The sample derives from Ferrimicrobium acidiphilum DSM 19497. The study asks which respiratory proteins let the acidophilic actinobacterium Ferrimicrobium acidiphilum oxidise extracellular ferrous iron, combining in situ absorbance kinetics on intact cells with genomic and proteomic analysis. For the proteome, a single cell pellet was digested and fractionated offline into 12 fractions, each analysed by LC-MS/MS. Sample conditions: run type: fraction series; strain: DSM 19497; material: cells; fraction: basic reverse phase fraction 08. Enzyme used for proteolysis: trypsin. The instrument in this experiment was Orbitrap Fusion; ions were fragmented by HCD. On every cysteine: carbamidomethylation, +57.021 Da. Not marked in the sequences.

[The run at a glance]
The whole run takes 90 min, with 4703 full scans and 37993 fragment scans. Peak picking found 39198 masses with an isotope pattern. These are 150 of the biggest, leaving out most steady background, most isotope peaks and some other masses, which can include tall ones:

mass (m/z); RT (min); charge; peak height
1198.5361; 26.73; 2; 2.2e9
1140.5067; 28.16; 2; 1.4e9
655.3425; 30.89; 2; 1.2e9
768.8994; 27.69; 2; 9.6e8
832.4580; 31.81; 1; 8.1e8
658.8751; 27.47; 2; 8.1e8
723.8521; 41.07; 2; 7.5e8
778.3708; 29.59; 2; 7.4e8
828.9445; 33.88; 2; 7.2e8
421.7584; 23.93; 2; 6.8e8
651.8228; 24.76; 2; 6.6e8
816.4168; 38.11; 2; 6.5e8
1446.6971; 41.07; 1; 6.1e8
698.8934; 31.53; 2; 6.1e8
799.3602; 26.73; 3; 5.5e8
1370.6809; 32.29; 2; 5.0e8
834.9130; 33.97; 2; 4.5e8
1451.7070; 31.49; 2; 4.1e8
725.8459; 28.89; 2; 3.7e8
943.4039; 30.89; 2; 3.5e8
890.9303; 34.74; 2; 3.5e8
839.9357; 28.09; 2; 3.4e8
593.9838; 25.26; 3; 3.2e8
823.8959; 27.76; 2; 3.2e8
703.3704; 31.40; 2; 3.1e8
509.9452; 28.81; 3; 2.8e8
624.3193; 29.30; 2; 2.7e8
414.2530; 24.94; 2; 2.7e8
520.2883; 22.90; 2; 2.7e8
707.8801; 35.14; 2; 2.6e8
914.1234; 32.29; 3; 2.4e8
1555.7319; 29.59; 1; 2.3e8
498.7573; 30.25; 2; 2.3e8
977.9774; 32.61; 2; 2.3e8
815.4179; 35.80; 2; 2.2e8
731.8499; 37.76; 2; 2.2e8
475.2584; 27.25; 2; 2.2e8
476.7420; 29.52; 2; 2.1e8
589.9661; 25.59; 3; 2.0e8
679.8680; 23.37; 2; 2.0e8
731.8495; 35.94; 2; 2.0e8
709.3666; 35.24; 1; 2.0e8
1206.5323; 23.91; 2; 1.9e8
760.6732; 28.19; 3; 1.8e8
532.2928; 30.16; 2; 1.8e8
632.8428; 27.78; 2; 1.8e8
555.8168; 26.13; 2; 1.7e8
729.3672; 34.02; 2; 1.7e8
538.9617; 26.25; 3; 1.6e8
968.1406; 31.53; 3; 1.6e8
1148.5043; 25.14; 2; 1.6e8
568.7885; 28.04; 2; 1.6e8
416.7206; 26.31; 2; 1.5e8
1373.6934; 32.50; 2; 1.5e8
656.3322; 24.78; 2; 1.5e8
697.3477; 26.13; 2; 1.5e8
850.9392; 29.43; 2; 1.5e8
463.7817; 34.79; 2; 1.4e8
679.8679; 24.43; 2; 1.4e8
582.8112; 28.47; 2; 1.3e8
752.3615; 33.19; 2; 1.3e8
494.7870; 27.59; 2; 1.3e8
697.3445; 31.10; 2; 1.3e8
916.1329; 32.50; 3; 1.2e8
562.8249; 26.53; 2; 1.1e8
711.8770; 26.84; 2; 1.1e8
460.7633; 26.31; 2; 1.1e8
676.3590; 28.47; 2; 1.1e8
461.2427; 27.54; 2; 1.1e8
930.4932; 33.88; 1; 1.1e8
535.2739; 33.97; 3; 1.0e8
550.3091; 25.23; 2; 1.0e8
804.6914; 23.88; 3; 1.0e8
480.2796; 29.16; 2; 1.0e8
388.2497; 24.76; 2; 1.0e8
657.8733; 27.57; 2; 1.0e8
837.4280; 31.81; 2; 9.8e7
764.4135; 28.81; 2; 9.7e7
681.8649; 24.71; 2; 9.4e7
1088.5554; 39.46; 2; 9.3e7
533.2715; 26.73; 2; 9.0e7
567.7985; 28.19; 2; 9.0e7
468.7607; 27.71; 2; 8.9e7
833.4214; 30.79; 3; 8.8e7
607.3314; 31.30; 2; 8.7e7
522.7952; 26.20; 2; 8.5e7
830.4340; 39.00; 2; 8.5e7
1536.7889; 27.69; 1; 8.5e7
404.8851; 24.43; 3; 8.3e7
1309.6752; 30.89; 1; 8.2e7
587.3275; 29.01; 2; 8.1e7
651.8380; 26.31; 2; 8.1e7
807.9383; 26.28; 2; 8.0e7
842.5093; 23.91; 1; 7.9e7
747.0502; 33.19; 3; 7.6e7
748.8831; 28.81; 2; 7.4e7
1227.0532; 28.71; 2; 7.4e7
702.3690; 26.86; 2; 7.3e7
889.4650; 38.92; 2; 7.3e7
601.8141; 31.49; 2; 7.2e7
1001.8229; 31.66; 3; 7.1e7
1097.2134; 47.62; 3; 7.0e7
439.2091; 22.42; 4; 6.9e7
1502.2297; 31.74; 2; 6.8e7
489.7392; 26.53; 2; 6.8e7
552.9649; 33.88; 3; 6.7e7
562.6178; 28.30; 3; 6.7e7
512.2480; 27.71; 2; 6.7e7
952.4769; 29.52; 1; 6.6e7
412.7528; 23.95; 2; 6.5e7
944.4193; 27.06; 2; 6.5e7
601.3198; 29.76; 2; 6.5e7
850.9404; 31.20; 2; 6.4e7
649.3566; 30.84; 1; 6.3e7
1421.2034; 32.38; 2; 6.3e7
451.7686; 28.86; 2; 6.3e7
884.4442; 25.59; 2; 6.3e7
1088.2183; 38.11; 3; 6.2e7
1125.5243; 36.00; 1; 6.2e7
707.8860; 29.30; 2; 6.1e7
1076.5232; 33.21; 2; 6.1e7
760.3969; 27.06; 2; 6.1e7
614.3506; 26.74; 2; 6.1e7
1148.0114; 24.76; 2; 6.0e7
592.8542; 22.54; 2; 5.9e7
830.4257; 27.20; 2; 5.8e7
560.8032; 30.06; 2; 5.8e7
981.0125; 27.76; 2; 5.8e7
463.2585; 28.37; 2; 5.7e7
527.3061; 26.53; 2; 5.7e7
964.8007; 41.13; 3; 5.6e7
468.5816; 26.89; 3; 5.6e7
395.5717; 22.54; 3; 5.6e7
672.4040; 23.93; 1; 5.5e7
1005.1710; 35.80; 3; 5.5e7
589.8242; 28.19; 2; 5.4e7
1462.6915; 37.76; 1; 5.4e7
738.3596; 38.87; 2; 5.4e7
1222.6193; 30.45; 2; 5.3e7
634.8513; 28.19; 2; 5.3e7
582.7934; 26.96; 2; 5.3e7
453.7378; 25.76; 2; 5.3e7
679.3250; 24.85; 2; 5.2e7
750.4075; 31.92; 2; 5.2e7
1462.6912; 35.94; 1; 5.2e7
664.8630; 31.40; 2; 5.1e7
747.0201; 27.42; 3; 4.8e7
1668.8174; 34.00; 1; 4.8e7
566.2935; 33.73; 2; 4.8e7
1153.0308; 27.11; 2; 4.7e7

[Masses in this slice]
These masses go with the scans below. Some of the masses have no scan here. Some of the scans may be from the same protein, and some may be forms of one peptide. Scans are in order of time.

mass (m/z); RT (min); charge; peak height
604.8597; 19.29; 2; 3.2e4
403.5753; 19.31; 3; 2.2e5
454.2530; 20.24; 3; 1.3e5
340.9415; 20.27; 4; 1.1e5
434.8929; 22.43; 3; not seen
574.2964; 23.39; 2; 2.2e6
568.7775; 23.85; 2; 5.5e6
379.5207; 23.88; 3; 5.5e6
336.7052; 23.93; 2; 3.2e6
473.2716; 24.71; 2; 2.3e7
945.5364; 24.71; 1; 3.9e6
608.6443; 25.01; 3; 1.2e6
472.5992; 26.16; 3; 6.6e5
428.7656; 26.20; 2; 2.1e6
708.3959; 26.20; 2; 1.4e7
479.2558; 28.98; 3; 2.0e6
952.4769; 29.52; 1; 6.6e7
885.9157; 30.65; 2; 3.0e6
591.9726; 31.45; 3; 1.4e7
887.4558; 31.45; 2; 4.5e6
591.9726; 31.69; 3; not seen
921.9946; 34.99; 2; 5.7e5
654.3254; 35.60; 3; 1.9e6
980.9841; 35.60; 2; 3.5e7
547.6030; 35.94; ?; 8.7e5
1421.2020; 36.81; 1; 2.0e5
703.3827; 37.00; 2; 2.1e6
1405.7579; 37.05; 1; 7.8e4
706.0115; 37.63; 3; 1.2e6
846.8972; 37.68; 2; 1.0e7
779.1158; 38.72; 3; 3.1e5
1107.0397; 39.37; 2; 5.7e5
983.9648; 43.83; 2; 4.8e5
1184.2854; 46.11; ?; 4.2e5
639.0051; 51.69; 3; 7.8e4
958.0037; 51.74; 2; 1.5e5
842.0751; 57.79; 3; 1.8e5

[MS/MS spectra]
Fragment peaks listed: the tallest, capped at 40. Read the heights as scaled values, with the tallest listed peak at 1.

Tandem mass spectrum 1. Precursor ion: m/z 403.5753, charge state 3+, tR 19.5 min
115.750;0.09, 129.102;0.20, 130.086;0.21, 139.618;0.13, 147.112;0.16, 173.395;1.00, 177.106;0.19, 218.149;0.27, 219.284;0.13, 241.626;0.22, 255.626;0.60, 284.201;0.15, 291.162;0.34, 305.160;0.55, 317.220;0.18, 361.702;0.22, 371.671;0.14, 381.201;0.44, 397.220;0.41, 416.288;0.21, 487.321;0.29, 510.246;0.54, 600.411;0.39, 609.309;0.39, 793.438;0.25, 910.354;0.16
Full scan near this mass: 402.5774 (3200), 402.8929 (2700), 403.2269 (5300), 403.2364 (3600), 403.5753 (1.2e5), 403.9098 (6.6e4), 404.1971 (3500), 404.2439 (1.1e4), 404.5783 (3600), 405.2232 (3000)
Top hit: RSHEVLAVVAK
Probability: 0.99
Interpreted peaks: b4++ 255.626 | b5++ 305.160 | b4 510.246 | b3 381.201 | b7++ 397.220 | b5 609.309 | y6 600.411 | y5 487.321 | y2 218.149 | b7 793.438 | b6++ 361.702 | y4 416.288 | y1-NH3 130.086 | y1-H2O 129.102 | y3 317.220 | y1 147.112

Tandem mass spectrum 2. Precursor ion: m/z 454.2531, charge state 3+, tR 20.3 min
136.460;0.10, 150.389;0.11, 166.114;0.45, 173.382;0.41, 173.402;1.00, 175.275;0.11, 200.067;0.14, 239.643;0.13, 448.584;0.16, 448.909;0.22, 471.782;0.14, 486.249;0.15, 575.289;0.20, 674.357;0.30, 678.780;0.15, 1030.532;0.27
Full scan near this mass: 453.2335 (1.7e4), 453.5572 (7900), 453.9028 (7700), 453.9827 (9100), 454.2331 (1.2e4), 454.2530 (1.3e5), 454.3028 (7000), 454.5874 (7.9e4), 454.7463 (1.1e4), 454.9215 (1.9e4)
Top hit: FRDGVVIAGDRR
Probability: 0.90
Interpreted peaks: y2++ 166.114 | b6 674.357 | b10 1030.532 | b5 575.289 | precursor-NH3+++ 448.584 | y4-NH3 486.249 | y9++ 471.782

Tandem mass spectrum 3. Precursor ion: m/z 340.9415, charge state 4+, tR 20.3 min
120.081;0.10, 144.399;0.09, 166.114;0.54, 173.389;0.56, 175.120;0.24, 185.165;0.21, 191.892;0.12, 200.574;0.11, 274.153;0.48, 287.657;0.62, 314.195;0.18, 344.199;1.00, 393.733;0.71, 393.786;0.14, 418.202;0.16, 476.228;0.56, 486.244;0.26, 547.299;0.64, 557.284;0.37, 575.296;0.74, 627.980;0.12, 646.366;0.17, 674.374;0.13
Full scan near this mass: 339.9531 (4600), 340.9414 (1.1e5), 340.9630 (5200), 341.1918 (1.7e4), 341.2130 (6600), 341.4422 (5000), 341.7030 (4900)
Top hit: FRDGVVIAGDRR
Probability: 0.99
Interpreted peaks: y6++ 344.199 | b5 575.296 | y7++ 393.733 | a5 547.299 | y5++ 287.657 | b4 476.228 | y2++ 166.114 | b5-H2O 557.284 | y4-NH3 486.244 | y1 175.120 | y2-NH3 314.195 | imm F 120.081

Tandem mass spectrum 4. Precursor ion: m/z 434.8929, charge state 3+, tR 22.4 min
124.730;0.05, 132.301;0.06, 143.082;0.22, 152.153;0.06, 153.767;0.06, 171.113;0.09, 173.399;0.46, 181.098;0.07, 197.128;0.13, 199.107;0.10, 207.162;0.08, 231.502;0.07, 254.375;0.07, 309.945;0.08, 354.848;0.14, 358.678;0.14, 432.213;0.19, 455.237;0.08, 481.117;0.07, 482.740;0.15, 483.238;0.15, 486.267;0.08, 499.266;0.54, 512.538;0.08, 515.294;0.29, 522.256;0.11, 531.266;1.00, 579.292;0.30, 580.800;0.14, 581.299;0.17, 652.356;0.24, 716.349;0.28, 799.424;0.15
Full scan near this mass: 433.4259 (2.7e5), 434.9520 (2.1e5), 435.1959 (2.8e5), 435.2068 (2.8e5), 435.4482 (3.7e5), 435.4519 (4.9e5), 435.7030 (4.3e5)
Top hit: AAVPTFHGTVM(+15.99)R
Probability: 0.99
Interpreted peaks: y9++ 531.266 | y9-CH4SO++ 499.266 | y5 579.292 | y5-CH4SO 515.294 | y6 716.349 | y6-CH4SO 652.356 | b2 143.082 | y7++ 432.213 | y10++ isotope 581.299 | y7-CH4SO 799.424 | int. PTFH 483.238 | y8++ 482.740 | y6++ 358.678 | y10++ 580.800 | int. VP 197.128 | y9-H2O++ 522.256 | int. PT 199.107 | int. AV 171.113 | int. PT-H2O 181.098

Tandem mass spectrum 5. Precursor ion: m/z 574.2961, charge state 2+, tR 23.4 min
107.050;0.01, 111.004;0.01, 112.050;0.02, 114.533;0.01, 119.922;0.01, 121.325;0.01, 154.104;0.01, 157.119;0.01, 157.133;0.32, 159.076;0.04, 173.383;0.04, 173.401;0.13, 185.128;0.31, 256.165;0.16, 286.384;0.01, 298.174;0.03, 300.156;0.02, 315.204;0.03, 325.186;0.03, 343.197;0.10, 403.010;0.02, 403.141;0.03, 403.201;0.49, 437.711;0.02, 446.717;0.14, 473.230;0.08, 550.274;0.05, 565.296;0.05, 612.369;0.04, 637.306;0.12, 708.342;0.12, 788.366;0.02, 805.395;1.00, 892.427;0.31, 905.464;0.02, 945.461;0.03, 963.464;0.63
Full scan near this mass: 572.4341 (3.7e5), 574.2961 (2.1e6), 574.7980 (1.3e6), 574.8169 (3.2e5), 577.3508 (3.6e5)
Top hit: AIASPASFNNR
Probability: 0.99
Interpreted peaks: y7 805.395 | y9 963.464 | y3 403.201 | a2 157.133 | y8 892.427 | b2 185.128 | b3 256.165 | y8++ 446.717 | y5 637.306 | y6 708.342 | b4 343.197 | y9-H2O++ 473.230 | y4 550.274 | precursor-H2O++ 565.296 | int. AS 159.076 | b4-H2O 325.186 | a4 315.204 | y9-H2O 945.461 | y8-H2O++ 437.711 | y7-NH3 788.366

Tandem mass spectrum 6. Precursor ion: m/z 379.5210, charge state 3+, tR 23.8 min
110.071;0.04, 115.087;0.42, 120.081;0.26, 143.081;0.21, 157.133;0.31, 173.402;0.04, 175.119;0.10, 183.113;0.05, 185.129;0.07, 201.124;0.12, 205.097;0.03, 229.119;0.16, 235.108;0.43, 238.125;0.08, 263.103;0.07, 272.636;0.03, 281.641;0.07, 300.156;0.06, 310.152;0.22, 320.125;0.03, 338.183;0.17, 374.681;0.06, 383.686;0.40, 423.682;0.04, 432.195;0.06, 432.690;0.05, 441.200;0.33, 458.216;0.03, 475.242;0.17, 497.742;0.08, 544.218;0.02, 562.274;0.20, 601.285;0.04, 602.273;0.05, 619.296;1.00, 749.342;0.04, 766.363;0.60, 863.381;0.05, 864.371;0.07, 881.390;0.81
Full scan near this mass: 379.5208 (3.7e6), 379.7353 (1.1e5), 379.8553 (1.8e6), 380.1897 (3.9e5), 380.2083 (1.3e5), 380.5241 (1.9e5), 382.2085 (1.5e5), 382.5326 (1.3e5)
Top hit: AAIDFGSHYR
Probability: 0.99
Interpreted peaks: y5 619.296 | y7 881.390 | y6 766.363 | int. DF-CO 235.108 | a2 115.087 | y6++ 383.686 | y7++ 441.200 | int. AI-CO 157.133 | imm F 120.081 | y5++ 310.152 | b2 143.081 | y4 562.274 | y3 475.242 | y2 338.183 | int. ID 229.119 | int. ID-CO 201.124 | y1 175.119 | y8++ 497.742 | y3++ 238.125 | int. AI 185.129 | y4++ 281.641 | y7-NH3 864.371 | int. DF 263.103 | y6-H2O++ 374.681 | int. AID 300.156 | y7-H2O++ 432.195 | y7-H2O 863.381 | y5-NH3 602.273 | y7-NH3++ 432.690 | y5-H2O 601.285 | y6-NH3 749.342 | imm H 110.071 | int. DFG 320.125 | y3-NH3 458.216 | int. FG 205.097 | y4-H2O++ 272.636

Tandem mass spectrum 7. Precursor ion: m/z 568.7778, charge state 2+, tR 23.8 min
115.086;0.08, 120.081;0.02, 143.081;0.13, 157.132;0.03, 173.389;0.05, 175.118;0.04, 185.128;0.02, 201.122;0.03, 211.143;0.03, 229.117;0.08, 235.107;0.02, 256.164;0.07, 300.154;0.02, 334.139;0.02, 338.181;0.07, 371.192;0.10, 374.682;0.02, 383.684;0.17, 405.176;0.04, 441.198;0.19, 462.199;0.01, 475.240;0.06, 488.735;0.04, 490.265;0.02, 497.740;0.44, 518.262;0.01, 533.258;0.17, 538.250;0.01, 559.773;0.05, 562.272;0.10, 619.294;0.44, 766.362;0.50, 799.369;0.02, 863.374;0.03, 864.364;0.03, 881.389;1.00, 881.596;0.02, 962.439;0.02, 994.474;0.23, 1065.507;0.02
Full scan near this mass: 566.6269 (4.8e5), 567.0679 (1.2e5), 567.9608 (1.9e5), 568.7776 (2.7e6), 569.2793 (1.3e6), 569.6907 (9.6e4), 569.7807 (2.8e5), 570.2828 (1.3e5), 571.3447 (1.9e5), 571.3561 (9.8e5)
Same neutral mass as scan 6, in a different charge state and at about the same time. The peaks in common include scan 6's y3, y4, y5, y6, y6++, y7, y7++ and y8++.
Top hit: AAIDFGSHYR
Probability: 0.99
Interpreted peaks: y7 881.389 | y6 766.362 | y8++ 497.740 | y5 619.294 | y8 994.474 | y7++ 441.198 | y6++ 383.684 | y9++ 533.258 | b2 143.081 | b4 371.192 | y4 562.272 | a2 115.086 | int. ID 229.117 | b3 256.164 | y2 338.181 | y3 475.240 | precursor-H2O++ 559.773 | y8-H2O++ 488.735 | y1 175.118 | y7-H2O 863.374 | int. AI-CO 157.132 | y7-NH3 864.364 | int. ID-CO 201.122 | y9 1065.507 | int. AID 300.154 | b8 799.369 | a5 490.265 | b9 962.439 | imm F 120.081 | y6-H2O++ 374.682 | int. AI 185.128 | b5 518.262

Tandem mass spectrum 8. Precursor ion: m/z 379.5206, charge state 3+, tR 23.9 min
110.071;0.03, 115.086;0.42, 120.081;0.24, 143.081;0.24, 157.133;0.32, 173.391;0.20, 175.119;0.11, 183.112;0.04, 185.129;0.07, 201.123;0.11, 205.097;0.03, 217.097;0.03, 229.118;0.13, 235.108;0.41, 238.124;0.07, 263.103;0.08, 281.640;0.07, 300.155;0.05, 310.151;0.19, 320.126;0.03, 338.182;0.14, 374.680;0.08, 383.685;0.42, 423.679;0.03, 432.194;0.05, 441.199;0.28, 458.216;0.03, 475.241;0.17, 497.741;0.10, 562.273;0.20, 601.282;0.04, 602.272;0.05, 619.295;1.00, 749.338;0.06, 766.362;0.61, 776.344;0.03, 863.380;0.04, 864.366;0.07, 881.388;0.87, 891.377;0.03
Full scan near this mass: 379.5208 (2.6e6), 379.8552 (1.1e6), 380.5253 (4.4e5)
The same neutral mass as scan 7, at another charge and at about the same time. The peaks in common include that scan's y3, y4, y5, y6, y6++, y7, y7++ and y8++.
Top hit: AAIDFGSHYR
Probability: 0.99
Interpreted peaks: y5 619.295 | y7 881.388 | y6 766.362 | a2 115.086 | y6++ 383.685 | int. DF-CO 235.108 | int. AI-CO 157.133 | y7++ 441.199 | imm F 120.081 | b2 143.081 | y4 562.273 | y5++ 310.151 | y3 475.241 | y2 338.182 | int. ID 229.118 | int. ID-CO 201.123 | y1 175.119 | y8++ 497.741 | y6-H2O++ 374.680 | int. DF 263.103 | y4++ 281.640 | int. AI 185.129 | y7-NH3 864.366 | y3++ 238.124 | y6-NH3 749.338 | int. AID 300.155 | y5-NH3 602.272 | y7-H2O++ 432.194 | y5-H2O 601.282 | y7-H2O 863.380 | imm H 110.071 | int. FG 205.097 | int. DFG 320.126 | y3-NH3 458.216

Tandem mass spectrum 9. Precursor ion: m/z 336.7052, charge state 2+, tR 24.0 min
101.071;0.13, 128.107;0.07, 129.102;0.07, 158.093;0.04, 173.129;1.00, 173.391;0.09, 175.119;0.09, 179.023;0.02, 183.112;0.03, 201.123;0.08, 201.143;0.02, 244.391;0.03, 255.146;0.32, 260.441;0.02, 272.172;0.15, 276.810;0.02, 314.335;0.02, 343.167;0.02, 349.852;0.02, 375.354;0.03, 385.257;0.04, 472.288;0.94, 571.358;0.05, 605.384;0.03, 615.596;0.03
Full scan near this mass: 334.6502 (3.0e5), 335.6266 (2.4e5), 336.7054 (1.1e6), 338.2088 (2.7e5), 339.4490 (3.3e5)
Top hit: unassigned

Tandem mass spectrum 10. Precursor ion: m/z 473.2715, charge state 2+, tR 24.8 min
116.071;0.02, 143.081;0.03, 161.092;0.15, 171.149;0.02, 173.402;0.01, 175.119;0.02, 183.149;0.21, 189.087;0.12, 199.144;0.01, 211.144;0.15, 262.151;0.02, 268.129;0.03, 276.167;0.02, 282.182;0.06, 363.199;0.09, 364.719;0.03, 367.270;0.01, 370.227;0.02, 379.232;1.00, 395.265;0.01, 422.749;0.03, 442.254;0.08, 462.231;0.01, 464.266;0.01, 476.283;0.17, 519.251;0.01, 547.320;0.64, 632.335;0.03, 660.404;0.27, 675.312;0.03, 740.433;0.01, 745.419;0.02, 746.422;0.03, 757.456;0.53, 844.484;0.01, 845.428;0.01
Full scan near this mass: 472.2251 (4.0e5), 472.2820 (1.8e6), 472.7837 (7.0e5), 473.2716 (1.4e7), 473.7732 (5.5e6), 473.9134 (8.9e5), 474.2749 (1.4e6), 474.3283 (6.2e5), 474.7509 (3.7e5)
Top hit: TSPLALTSR
Probability: 0.99
Interpreted peaks: y7++ 379.232 | y5 547.320 | y7 757.456 | y6 660.404 | int. PL-CO 183.149 | y4 476.283 | int. PL 211.144 | a2 161.092 | b2 189.087 | y3 363.199 | int. PLA 282.182 | y8++ 422.749 | b3-H2O 268.129 | y2 262.151 | y7-H2O++ 370.227 | y1 175.119 | y8 844.484 | int. PLAL 395.265 | precursor-H2O++ 464.266 | y7-NH3 740.433
Probable second peptide in the scan: RIM(+15.99)EEIGIADTR (3+), giving y2 276.167 | y4 462.231 | y6 632.335 | b5 675.312 | y7 745.419

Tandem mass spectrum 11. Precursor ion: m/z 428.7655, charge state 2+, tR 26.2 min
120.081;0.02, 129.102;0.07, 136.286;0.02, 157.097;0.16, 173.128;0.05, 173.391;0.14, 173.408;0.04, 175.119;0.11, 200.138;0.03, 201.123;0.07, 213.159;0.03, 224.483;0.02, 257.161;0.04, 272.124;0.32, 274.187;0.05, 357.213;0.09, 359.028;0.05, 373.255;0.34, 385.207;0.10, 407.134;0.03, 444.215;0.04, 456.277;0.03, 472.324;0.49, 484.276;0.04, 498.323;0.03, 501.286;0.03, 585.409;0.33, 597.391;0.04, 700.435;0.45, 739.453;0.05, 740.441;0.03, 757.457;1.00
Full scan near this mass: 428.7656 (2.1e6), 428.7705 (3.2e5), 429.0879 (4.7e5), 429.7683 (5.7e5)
Top hit: VGDLVVVR
Probability: 0.99
Interpreted peaks: y7 757.457 | y4 472.324 | y6 700.435 | y3 373.255 | y5 585.409 | b3 272.124 | b2 157.097 | y1 175.119 | b4 385.207 | a4 357.213 | a2 129.102 | y7-H2O 739.453 | y2 274.187 | b5 484.276 | y2-NH3 257.161 | int. LV 213.159

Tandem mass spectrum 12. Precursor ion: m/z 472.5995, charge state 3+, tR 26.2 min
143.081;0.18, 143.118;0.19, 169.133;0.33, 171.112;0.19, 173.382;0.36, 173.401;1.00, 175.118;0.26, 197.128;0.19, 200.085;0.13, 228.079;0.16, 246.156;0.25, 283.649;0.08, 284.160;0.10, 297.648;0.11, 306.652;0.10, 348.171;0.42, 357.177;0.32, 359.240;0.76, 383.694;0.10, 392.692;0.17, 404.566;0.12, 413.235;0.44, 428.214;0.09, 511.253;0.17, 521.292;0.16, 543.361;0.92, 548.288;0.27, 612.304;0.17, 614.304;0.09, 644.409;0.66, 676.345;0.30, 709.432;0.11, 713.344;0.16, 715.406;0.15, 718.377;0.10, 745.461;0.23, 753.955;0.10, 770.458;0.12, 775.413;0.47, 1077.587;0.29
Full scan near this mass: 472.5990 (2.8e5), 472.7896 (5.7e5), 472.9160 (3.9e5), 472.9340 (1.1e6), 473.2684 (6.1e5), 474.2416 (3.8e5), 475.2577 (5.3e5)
Top hit: AAPVSGSTTTALIAR
Probability: 0.99
Interpreted peaks: y5 543.361 | y3 359.240 | y6 644.409 | y11 1077.587 | y1 175.118 | y2 246.156 | y7 745.461 | b2 143.081 | int. PVS 284.160 | int. PVSGS 428.214

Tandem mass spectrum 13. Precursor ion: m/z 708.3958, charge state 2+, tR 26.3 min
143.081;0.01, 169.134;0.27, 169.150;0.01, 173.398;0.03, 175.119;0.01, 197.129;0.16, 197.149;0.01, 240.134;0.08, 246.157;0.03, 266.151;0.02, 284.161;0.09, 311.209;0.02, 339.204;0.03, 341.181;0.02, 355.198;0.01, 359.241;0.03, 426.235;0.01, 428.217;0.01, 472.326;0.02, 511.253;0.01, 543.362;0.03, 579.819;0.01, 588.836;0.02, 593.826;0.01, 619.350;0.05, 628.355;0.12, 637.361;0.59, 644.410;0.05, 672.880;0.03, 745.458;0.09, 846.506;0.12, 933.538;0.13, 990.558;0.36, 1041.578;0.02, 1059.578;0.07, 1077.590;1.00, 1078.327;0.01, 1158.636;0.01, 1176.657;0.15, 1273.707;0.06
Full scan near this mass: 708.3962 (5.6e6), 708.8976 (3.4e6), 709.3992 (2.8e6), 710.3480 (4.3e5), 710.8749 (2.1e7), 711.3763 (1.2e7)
Same neutral mass as scan 12, in a different charge state and at about the same time. Recurring here: that scan's b2, y1, y2, y3, y5, y6, y7 and y11.
Top hit: AAPVSGSTTTALIAR
Probability: 0.99
Interpreted peaks: y11 1077.590 | y13++ 637.361 | y10 990.558 | int. PV-CO 169.134 | int. PV 197.129 | y12 1176.657 | y9 933.538 | y13-H2O++ 628.355 | y8 846.506 | y7 745.458 | int. PVS 284.161 | b3 240.134 | y11-H2O 1059.578 | y13 1273.707 | y6 644.410 | y5 543.362 | y3 359.241 | b4 339.204 | y14++ 672.880 | y2 246.157 | y4 472.326 | int. PVS-H2O 266.151 | a4 311.209 | y12++ 588.836 | int. PVSG 341.181 | b2 143.081 | y1 175.119 | int. PVSGS 428.217 | int. APVS 355.198 | b5 426.235

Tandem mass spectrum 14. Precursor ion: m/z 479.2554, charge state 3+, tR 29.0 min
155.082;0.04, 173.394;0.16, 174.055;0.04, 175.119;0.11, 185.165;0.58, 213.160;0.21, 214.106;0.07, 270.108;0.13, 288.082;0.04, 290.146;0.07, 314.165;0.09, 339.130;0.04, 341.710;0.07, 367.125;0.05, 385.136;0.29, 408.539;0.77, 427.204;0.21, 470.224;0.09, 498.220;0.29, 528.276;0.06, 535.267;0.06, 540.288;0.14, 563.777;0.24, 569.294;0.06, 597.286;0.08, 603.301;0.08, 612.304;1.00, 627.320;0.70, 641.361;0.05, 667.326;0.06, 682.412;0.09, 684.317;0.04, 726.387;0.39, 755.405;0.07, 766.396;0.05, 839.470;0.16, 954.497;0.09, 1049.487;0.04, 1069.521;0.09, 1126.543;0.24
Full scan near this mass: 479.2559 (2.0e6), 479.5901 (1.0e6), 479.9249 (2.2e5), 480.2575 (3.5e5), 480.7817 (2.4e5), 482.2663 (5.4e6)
Top hit: VLPGDDLVSLHDR
Probability: 0.99
Interpreted peaks: y11++ 612.304 | y11+++ 408.539 | y5 627.320 | a2 185.165 | y6 726.387 | int. PGDD 385.136 | int. PGDDL 498.220 | y10 1126.543 | y10++ 563.777 | y3 427.204 | b2 213.160 | y7 839.470 | y4 540.288 | int. PGD 270.108 | y1 175.119 | y9 1069.521 | y8 954.497 | y5++ 314.165 | b6 597.286 | y11-H2O++ 603.301 | y2 290.146 | y3++ 214.106 | a6 569.294 | y9++ 535.267 | int. PG 155.082 | int. GDD 288.082

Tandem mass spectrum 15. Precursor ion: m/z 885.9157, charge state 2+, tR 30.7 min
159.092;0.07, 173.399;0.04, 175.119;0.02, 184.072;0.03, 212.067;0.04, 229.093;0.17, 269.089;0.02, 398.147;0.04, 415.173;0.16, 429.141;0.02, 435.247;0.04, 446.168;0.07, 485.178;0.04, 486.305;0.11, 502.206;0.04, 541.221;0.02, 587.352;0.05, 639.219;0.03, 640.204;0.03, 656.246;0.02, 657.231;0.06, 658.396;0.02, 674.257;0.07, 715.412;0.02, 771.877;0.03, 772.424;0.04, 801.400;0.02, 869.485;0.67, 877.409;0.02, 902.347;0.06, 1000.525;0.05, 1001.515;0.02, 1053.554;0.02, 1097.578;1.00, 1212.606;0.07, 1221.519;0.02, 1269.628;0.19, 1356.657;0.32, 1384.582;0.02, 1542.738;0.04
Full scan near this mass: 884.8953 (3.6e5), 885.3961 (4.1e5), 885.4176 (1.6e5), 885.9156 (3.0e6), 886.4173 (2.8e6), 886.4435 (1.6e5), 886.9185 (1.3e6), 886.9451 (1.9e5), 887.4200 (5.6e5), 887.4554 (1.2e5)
Top hit: NNWSGDPMPGGATPTLR
Probability: 0.99
Interpreted peaks: y11 1097.578 | y9 869.485 | y14 1356.657 | y13 1269.628 | b2 229.093 | b3 415.173 | y4 486.305 | b6 674.257 | int. WSGD 446.168 | imm W 159.092 | y12 1212.606 | b6-NH3 657.231 | b8 902.347 | y5 587.352 | y10 1000.525 | b3-NH3 398.147 | y15 1542.738 | b4-NH3 485.178 | b2-NH3 212.067 | b4 502.206 | y9++ 435.247 | y15++ 771.877 | y7 715.412 | precursor-NH3++ 877.409 | y1 175.119 | y6 658.396 | b6-H2O 656.246 | b5-H2O 541.221

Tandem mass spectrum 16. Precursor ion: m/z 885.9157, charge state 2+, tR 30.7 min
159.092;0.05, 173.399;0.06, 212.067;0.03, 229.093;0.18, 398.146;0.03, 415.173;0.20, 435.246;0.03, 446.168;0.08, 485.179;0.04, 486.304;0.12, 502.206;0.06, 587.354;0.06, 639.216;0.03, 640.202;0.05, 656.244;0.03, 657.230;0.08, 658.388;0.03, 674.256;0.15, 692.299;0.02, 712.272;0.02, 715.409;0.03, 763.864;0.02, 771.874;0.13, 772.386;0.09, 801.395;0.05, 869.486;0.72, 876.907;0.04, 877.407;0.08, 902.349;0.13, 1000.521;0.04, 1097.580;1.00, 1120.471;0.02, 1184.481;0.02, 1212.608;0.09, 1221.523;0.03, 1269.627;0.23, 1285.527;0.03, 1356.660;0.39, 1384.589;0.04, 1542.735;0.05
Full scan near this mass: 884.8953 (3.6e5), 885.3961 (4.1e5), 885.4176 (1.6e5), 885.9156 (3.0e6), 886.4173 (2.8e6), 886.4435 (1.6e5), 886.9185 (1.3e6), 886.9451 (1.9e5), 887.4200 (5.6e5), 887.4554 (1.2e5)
Same precursor as scan 15 and at about the same time. Recurring here: that scan's y9++, y10, y11, y12, y13, y14, y15 and y15++.
Top hit: NNWSGDPMPGGATPTLR
Probability: 0.99
Interpreted peaks: y11 1097.580 | y9 869.486 | y14 1356.660 | y13 1269.627 | b3 415.173 | b2 229.093 | b6 674.256 | y15++ 771.874 | b8 902.349 | y4 486.304 | y12 1212.608 | int. WSGD 446.168 | b6-NH3 657.230 | precursor-NH3++ 877.407 | y5 587.354 | b4 502.206 | imm W 159.092 | y15 1542.735 | b4-NH3 485.179 | y10 1000.521 | precursor-H2O++ 876.907 | b3-NH3 398.146 | y9++ 435.246 | y7 715.409 | b6-H2O 656.244 | b13 1285.527 | b2-NH3 212.067 | y6 658.388 | b12 1184.481

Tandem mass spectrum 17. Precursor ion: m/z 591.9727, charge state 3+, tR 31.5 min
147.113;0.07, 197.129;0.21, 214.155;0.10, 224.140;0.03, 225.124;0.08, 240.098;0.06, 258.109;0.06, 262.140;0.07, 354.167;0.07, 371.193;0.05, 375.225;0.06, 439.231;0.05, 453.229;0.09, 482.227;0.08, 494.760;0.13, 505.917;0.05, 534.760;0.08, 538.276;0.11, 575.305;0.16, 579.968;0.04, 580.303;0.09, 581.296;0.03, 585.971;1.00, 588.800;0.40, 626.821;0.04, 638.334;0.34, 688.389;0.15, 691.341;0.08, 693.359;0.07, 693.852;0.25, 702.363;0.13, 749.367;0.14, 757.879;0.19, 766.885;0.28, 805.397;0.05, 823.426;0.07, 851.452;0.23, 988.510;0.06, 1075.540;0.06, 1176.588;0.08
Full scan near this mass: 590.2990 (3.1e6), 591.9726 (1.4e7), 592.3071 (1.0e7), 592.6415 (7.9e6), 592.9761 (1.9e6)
Top hit: QLEQVTSHYIAELDK
Probability: 0.99
Interpreted peaks: precursor-H2O+++ 585.971 | y10++ 588.800 | y11++ 638.334 | y13++ 766.885 | y12-NH3++ 693.852 | y7 851.452 | y13-H2O++ 757.879 | y5 575.305 | y6 688.389 | y12++ 702.363 | y8++ 494.760 | y9++ 538.276 | a2 214.155 | b8-H2O++ 453.229 | y10 1176.588 | b2-NH3 225.124 | b4-NH3 482.227 | b9-H2O++ 534.760 | b12-H2O++ 691.341 | y12-H2O++ 693.359 | b3-NH3 354.167 | y2 262.140 | y14++ 823.426 | y1 147.113 | y3 375.225 | y8 988.510 | y9 1075.540 | int. EQ-H2O 240.098 | int. EQ 258.109 | b14-H2O++ 805.397 | b3 371.193 | b11-H2O++ 626.821 | b2-H2O 224.140 | b5-NH3 581.296

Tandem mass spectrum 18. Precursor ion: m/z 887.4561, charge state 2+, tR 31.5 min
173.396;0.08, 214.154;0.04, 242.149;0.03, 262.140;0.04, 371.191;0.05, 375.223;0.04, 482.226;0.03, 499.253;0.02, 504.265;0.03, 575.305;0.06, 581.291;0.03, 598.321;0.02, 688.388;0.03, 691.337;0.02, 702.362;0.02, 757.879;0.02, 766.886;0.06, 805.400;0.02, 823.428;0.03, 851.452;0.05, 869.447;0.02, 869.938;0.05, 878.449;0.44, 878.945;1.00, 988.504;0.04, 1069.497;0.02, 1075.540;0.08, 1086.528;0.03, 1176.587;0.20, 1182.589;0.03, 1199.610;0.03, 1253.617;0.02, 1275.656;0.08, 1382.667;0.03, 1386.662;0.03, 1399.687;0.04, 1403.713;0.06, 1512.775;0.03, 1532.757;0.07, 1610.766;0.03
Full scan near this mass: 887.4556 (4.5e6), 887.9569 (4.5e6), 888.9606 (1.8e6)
The same neutral mass as scan 17, in a different charge state and at about the same time. Shared peaks include scan 17's y6, y7, y8, y9, y10, y12++, y13++ and y14++.
Top hit: QLEQVTSHYIAELDK
Probability: 0.99
Interpreted peaks: precursor-NH3++ 878.945 | precursor-H2O++ 878.449 | y10 1176.587 | y11 1275.656 | y9 1075.540 | y13 1532.757 | y5 575.305 | y13++ 766.886 | y12 1403.713 | b3 371.191 | y7 851.452 | a2 214.154 | y2 262.140 | y3 375.223 | y8 988.504 | b12 1399.687 | y4 504.265 | b10 1199.610 | y14++ 823.428 | y6 688.388 | b10-NH3 1182.589 | b4-NH3 482.226 | b2 242.149 | b5-NH3 581.291 | b9 1086.528 | b13 1512.775 | b12-NH3 1382.667 | b14-NH3 1610.766 | b11-NH3 1253.617 | b9-NH3 1069.497 | y13-H2O++ 757.879 | b4 499.253 | b12-H2O++ 691.337 | b5 598.321 | b14-H2O++ 805.400 | y12++ 702.362

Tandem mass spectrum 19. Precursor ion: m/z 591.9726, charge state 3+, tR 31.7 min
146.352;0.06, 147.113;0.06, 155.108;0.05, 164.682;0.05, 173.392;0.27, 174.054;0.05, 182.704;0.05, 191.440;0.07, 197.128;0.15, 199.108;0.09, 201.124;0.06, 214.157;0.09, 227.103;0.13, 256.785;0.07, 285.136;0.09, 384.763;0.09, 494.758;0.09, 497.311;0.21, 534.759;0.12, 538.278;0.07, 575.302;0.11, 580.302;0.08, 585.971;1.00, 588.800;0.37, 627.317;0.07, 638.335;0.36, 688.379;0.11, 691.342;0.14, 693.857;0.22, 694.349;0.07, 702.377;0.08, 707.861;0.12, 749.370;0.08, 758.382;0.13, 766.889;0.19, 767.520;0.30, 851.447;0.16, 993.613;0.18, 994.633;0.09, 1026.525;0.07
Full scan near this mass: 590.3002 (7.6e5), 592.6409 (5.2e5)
The same precursor as scan 17 and at about the same time. Shared peaks include that scan's y5, y6, y7, y8++, y9++, y10++, y11++ and y13++.
Top hit: QLEQVTSHYIAELDK
Probability: 0.99
Interpreted peaks: precursor-H2O+++ 585.971 | y10++ 588.800 | y11++ 638.335 | y12-NH3++ 693.857 | y13++ 766.889 | y7 851.447 | b12-H2O++ 691.342 | y13-NH3++ 758.382 | b9-H2O++ 534.759 | y6 688.379 | y5 575.302 | y8++ 494.758 | a2 214.157 | b5-H2O 580.302 | y9++ 538.278 | b11-NH3++ 627.317 | y1 147.113 | int. VT 201.124

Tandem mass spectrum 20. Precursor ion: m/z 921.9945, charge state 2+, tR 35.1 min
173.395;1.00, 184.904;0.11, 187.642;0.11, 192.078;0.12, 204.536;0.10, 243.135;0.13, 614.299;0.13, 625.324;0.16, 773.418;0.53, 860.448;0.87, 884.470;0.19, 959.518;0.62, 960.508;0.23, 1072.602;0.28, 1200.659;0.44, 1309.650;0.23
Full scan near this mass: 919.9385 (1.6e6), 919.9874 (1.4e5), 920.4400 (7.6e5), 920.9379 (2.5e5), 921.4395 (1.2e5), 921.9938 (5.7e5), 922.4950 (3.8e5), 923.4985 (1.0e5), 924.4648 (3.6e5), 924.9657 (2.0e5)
Top hit: AQ(+0.98)LETVQLVSPATSLER
Probability: 0.90
Interpreted peaks: y8 860.448 | y9 959.518 | y7 773.418 | y11 1200.659 | y10 1072.602 | b8 884.470 | b6-H2O 625.324 | int. Q(+0.98)L 243.135

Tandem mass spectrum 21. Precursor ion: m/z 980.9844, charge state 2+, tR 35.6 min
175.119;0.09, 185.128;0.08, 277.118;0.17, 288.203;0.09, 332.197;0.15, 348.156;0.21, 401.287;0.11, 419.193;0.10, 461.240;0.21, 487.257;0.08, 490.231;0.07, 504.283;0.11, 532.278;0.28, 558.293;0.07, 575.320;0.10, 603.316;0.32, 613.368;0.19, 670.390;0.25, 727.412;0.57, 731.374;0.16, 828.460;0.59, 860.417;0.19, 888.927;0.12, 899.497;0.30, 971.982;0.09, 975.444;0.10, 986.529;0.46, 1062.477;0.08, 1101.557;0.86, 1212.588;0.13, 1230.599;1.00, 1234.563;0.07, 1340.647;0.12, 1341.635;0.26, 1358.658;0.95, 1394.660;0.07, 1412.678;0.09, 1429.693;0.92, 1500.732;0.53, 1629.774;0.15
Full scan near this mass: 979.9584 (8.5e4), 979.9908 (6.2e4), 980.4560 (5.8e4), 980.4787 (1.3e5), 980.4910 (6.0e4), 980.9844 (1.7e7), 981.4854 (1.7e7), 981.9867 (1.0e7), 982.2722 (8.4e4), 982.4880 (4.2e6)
Top hit: ALFEAAQEDSATGGPDLLR
Probability: 0.99
Interpreted peaks: y12 1230.599 | y13 1358.658 | y14 1429.693 | y11 1101.557 | y8 828.460 | y7 727.412 | y15 1500.732 | y10 986.529 | b6 603.316 | y9 899.497 | b5 532.278 | y13-NH3 1341.635 | y6 670.390 | int. FEA 348.156 | b4 461.240 | y5 613.368 | b8 860.417 | int. FE 277.118 | b7 731.374 | b3 332.197 | y16 1629.774 | y12-H2O 1212.588 | y13-H2O 1340.647 | y17++ 888.927 | a5 504.283 | y3 401.287 | b9 975.444 | int. FEAA 419.193 | a6 575.320 | precursor-H2O++ 971.982 | y1 175.119 | y2 288.203 | y14-NH3 1412.678 | b2 185.128 | b10 1062.477 | b12 1234.563

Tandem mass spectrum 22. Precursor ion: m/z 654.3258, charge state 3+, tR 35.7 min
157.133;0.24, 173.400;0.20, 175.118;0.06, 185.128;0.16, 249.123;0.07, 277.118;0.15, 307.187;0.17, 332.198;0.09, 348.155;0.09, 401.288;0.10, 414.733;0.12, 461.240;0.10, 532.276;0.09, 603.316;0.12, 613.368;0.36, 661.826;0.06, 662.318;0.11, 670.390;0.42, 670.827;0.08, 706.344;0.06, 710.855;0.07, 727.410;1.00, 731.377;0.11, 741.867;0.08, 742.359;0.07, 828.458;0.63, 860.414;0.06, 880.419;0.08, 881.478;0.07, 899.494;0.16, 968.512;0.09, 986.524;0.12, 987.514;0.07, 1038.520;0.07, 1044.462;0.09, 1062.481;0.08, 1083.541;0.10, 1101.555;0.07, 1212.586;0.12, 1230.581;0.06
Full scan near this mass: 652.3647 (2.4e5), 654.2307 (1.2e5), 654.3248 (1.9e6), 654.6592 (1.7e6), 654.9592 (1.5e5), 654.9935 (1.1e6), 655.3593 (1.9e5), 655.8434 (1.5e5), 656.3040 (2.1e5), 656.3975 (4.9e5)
The same neutral mass as scan 21, at another charge and at about the same time. The peaks in common include scan 21's y3, y5, y6, y7, y8, y9, y10 and y11.
Top hit: ALFEAAQEDSATGGPDLLR
Probability: 0.99
Interpreted peaks: y7 727.410 | y8 828.458 | y6 670.390 | y5 613.368 | a2 157.133 | y5++ 307.187 | b2 185.128 | y9 899.494 | int. FE 277.118 | y10 986.524 | y12-H2O 1212.586 | b6 603.316 | y8++ 414.733 | b7 731.377 | y3 401.288 | b4 461.240 | y11-H2O 1083.541 | int. FEA 348.155 | b10-H2O 1044.462 | b5 532.276 | b3 332.198 | y10-H2O 968.512 | y13-H2O++ 670.827 | y15-H2O++ 741.867 | y17-NH3++ 880.419 | b10 1062.481 | y9-H2O 881.478 | y11 1101.555 | y15-NH3++ 742.359 | int. FE-CO 249.123 | y1 175.118 | y14-H2O++ 706.344 | b8 860.414

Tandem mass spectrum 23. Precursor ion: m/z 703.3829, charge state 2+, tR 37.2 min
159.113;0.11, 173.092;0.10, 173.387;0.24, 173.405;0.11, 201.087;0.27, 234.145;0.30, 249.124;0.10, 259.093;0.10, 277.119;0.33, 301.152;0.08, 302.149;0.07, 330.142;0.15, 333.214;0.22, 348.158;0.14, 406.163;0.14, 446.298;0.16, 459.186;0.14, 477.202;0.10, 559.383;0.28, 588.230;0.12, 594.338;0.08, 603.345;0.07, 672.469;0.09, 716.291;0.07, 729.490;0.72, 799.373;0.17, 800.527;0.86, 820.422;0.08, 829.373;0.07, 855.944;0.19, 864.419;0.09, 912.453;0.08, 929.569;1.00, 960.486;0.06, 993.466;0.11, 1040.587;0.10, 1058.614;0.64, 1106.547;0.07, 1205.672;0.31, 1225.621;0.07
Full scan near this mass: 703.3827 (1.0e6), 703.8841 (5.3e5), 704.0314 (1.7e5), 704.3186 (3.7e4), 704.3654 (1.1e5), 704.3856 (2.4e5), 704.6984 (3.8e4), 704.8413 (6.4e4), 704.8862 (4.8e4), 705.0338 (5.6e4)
Top hit: EAFEEAGILLVSK
Probability: 0.99
Interpreted peaks: y9 929.569 | y8 800.527 | y7 729.490 | y10 1058.614 | int. FE 277.119 | y11 1205.672 | y2 234.145 | y5 559.383 | b2 201.087 | y3 333.214 | y4 446.298 | b3-H2O 330.142 | int. FEE 406.163 | b4-H2O 459.186 | b3 348.158 | b5-H2O 588.230 | int. FE-CO 249.124 | b4 477.202 | a2 173.092 | int. EE 259.093 | y6 672.469 | y11-H2O++ 594.338 | b7-H2O 716.291 | y11++ 603.345 | b8-H2O 829.373
Probable second peptide in the scan: SVNVATLEAAELLASDDHVR (3+), giving b3 301.152 | y7 799.373 | y8 912.453 | y11 1225.621

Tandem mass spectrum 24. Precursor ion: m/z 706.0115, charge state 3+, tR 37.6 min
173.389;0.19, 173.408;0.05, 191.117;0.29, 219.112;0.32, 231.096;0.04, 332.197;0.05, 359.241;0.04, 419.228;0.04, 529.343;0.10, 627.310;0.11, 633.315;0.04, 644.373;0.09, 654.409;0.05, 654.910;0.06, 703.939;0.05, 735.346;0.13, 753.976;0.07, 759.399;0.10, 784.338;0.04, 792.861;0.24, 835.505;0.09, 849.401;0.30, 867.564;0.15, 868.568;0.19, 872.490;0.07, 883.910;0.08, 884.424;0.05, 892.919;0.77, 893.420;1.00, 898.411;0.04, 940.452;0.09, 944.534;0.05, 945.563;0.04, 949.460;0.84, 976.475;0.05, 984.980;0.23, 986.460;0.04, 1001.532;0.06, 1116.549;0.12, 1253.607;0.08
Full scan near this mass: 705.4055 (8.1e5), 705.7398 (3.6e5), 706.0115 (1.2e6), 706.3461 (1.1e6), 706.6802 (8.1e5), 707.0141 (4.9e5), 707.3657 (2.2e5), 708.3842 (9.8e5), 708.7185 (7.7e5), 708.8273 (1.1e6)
Top hit: FALSLDSEHDELDDGLLAR
Probability: 0.99
Interpreted peaks: y16++ isotope 893.420 | y17++ 949.460 | y16++ 892.919 | b2 219.112 | y15++ 849.401 | a2 191.117 | y14++ 792.861 | y18++ 984.980 | y13++ 735.346 | y10 1116.549 | y11++ 627.310 | y7 759.399 | y5 529.343 | y6 644.373 | y17-H2O++ 940.452 | y11 1253.607 | y16-H2O++ 883.910 | y8 872.490 | y9 1001.532 | b3 332.197 | y3 359.241 | b4 419.228

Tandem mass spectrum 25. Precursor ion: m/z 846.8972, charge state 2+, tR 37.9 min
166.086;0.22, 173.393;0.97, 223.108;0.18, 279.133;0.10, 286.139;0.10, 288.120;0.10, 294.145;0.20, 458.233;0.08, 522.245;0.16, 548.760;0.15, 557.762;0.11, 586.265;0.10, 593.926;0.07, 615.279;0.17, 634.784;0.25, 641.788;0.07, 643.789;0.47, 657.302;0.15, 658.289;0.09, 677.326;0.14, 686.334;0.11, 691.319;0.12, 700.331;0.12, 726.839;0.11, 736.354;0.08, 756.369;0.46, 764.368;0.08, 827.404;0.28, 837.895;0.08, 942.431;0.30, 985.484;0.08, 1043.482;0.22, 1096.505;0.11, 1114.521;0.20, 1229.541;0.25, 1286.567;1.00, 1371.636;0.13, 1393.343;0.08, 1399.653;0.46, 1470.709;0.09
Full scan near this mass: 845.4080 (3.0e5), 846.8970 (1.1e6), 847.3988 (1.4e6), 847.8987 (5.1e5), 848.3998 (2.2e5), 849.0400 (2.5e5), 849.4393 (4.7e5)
Top hit: GLHYDAVADTADGLAGF
Probability: 0.99
Interpreted peaks: b13 1286.567 | b13++ 643.789 | b14 1399.653 | b7 756.369 | b9 942.431 | b8 827.404 | b12 1229.541 | b13-H2O++ 634.784 | b10 1043.482 | y1 166.086 | y3 294.145 | b11 1114.521 | y2 223.108 | b12++ 615.279 | b10++ 522.245 | b11-H2O++ 548.760 | b6 657.302 | b14++ 700.331 | b14-H2O++ 691.319 | b11-H2O 1096.505 | b15-H2O++ 726.839 | b11++ 557.762 | int. ADT 288.120 | int. DAV 286.139 | b5 586.265 | b15 1470.709 | precursor-H2O++ 837.895 | b16++ 764.368

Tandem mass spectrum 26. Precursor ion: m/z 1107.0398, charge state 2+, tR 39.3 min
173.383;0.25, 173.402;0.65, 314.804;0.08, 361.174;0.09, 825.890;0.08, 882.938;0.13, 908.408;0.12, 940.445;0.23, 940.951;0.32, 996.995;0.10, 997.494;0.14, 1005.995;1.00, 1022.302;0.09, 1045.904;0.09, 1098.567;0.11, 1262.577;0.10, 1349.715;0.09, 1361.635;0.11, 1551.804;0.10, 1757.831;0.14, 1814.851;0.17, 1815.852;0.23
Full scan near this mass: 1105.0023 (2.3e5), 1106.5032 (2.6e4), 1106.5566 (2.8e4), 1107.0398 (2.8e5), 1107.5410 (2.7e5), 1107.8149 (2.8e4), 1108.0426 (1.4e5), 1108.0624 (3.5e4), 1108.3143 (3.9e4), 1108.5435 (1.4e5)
Top hit: TTPVGPWLVTRDEVDDANDL
Probability: 0.90
Interpreted peaks: y18++ 1005.995 | y16 isotope 1815.852 | y16 1814.851 | y18-NH3++ 997.494 | y15 1757.831 | b16-NH3++ 882.938 | y12 1361.635 | y18-H2O++ 996.995 | b14 1551.804 | y3 361.174

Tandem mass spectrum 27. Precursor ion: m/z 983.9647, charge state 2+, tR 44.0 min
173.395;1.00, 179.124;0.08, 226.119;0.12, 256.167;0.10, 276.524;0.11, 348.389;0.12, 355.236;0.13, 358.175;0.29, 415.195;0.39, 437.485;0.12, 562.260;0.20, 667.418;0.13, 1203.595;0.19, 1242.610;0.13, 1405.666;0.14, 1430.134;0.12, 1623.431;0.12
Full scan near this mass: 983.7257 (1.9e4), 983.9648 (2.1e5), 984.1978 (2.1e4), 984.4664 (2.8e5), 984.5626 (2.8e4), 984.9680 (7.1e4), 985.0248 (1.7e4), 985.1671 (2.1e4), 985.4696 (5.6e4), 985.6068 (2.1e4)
Top hit: AALVLAQYEEDMAFGPQN
Probability: 0.90
Interpreted peaks: y4 415.195 | y3 358.175 | y5 562.260 | b11 1203.595 | b13 1405.666 | b7 667.418 | b4 355.236 | int. PQ 226.119 | b3 256.167

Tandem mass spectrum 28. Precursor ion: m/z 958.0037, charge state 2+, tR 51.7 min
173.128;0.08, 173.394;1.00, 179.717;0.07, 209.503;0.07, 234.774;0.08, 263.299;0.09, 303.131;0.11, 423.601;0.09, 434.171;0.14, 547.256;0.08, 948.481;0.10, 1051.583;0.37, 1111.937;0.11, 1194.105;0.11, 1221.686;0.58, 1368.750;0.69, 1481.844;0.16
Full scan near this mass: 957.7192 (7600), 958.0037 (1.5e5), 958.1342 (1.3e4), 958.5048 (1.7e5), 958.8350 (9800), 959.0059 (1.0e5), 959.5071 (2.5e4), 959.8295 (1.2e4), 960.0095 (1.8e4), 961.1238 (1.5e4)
Top hit: SSQMIFGIAETIVYLSR
Probability: 0.90
Interpreted peaks: y12 1368.750 | y11 1221.686 | y9 1051.583 | y13 1481.844 | b4 434.171 | b3 303.131 | b5 547.256

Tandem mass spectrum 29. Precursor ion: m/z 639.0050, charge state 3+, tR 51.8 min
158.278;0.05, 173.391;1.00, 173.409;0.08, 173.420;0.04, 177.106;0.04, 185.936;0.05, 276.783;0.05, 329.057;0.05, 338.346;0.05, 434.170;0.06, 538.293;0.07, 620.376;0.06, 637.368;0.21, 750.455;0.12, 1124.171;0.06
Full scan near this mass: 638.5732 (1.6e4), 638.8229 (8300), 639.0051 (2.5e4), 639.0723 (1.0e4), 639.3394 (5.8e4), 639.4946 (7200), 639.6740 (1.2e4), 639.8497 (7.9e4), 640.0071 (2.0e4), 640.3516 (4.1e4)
Top hit: SSQMIFGIAETIVYLSR
Probability: 0.90
Interpreted peaks: y5 637.368 | y6 750.455 | y4 538.293 | b4 434.170

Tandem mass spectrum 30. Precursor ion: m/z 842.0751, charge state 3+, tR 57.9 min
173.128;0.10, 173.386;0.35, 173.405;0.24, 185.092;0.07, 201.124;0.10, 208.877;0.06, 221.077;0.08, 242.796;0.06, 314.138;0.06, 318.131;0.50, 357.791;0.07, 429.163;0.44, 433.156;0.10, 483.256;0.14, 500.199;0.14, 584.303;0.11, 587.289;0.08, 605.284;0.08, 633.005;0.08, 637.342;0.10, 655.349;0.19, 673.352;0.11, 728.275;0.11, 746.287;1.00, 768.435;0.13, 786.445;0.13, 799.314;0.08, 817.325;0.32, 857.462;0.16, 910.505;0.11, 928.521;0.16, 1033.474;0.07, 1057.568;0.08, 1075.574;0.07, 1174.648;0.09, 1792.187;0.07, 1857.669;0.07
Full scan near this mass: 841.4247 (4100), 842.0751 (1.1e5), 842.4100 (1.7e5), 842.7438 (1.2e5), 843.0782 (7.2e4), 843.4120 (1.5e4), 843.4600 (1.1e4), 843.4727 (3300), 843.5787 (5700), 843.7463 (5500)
Top hit: no reliable match

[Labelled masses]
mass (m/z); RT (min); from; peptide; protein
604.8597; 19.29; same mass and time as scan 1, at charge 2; RSHEVLAVVAK; algC
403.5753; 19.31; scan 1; RSHEVLAVVAK; algC
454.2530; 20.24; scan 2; FRDGVVIAGDRR; prcB
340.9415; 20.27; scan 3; FRDGVVIAGDRR; prcB
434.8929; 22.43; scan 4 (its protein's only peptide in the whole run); AAVPTFHGTVM(+15.99)R; Leucine-binding protein domain-containing protein (A0A0D8FY18) (rests on one peptide)
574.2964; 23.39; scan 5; AIASPASFNNR; murF
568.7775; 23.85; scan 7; AAIDFGSHYR; Ureidoglycolate lyase (A0A0D8FY25)
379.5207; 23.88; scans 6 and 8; AAIDFGSHYR; Ureidoglycolate lyase (A0A0D8FY25)
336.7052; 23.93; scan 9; unknown; -
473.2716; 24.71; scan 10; TSPLALTSR; murF
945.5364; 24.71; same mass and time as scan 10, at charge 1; TSPLALTSR; murF
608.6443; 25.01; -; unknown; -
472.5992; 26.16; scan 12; AAPVSGSTTTALIAR; algC
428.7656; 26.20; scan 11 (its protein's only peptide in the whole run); VGDLVVVR; ligA (rests on one peptide)
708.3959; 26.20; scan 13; AAPVSGSTTTALIAR; algC
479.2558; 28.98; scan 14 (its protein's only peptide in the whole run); VLPGDDLVSLHDR; purN (rests on one peptide)
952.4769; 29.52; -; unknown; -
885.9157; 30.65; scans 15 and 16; NNWSGDPMPGGATPTLR; LysM domain protein (A0A0D8FQV6)
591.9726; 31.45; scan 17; QLEQVTSHYIAELDK; frr
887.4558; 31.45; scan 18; QLEQVTSHYIAELDK; frr
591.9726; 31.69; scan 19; QLEQVTSHYIAELDK; frr
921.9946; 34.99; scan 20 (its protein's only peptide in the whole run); AQ(+0.98)LETVQLVSPATSLER; trpA (rests on one peptide)
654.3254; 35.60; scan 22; ALFEAAQEDSATGGPDLLR; prcB
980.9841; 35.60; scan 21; ALFEAAQEDSATGGPDLLR; prcB
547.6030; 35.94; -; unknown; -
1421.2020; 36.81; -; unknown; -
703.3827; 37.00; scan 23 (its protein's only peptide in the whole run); EAFEEAGILLVSK; NUDIX domain protein (A0A0D8FXE7) (rests on one peptide)
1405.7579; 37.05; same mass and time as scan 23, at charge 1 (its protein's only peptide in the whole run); EAFEEAGILLVSK; NUDIX domain protein (A0A0D8FXE7) (rests on one peptide)
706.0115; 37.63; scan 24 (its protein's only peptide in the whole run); FALSLDSEHDELDDGLLAR; gppA (rests on one peptide)
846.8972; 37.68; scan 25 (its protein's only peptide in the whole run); GLHYDAVADTADGLAGF; cobS (rests on one peptide)
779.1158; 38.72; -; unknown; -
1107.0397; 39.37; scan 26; TTPVGPWLVTRDEVDDANDL; Ureidoglycolate lyase (A0A0D8FY25)
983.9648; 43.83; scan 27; AALVLAQYEEDMAFGPQN; LysM domain protein (A0A0D8FQV6)
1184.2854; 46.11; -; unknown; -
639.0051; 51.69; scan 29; SSQMIFGIAETIVYLSR; Ureidoglycolate lyase (A0A0D8FY25)
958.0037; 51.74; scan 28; SSQMIFGIAETIVYLSR; Ureidoglycolate lyase (A0A0D8FY25)
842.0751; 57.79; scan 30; unknown; -

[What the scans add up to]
- Scans 1, 12 and 13: 2 peptides of Phosphomannomutase/phosphoglucomutase (algC, A0A0D8FVV0). These scans cover residues 251-265 and 436-446 of its 453 residues.
- Scans 2, 3, 21 and 22: 2 peptides of Proteasome subunit beta (prcB, A0A0D8FX72). These scans cover residues 54-65 and 211-229 of its 269 residues.
- Scans 5 and 10: 2 peptides of UDP-N-acetylmuramoyl-tripeptide--D-alanyl-D-alanine ligase (murF, A0A0D8FU40). These scans cover residues 100-108 and 207-217 of its 529 residues.
- Scans 6, 7, 8, 26, 28 and 29: 3 peptides of Ureidoglycolate lyase (FEAC_00460, A0A0D8FY25). These scans cover residues 14-23, 174-193 and 209-225 of its 281 residues.
- Scans 15, 16 and 27: 2 peptides of LysM domain protein (FEAC_27610, A0A0D8FQV6). These scans cover residues 33-49 and 140-157 of its 218 residues.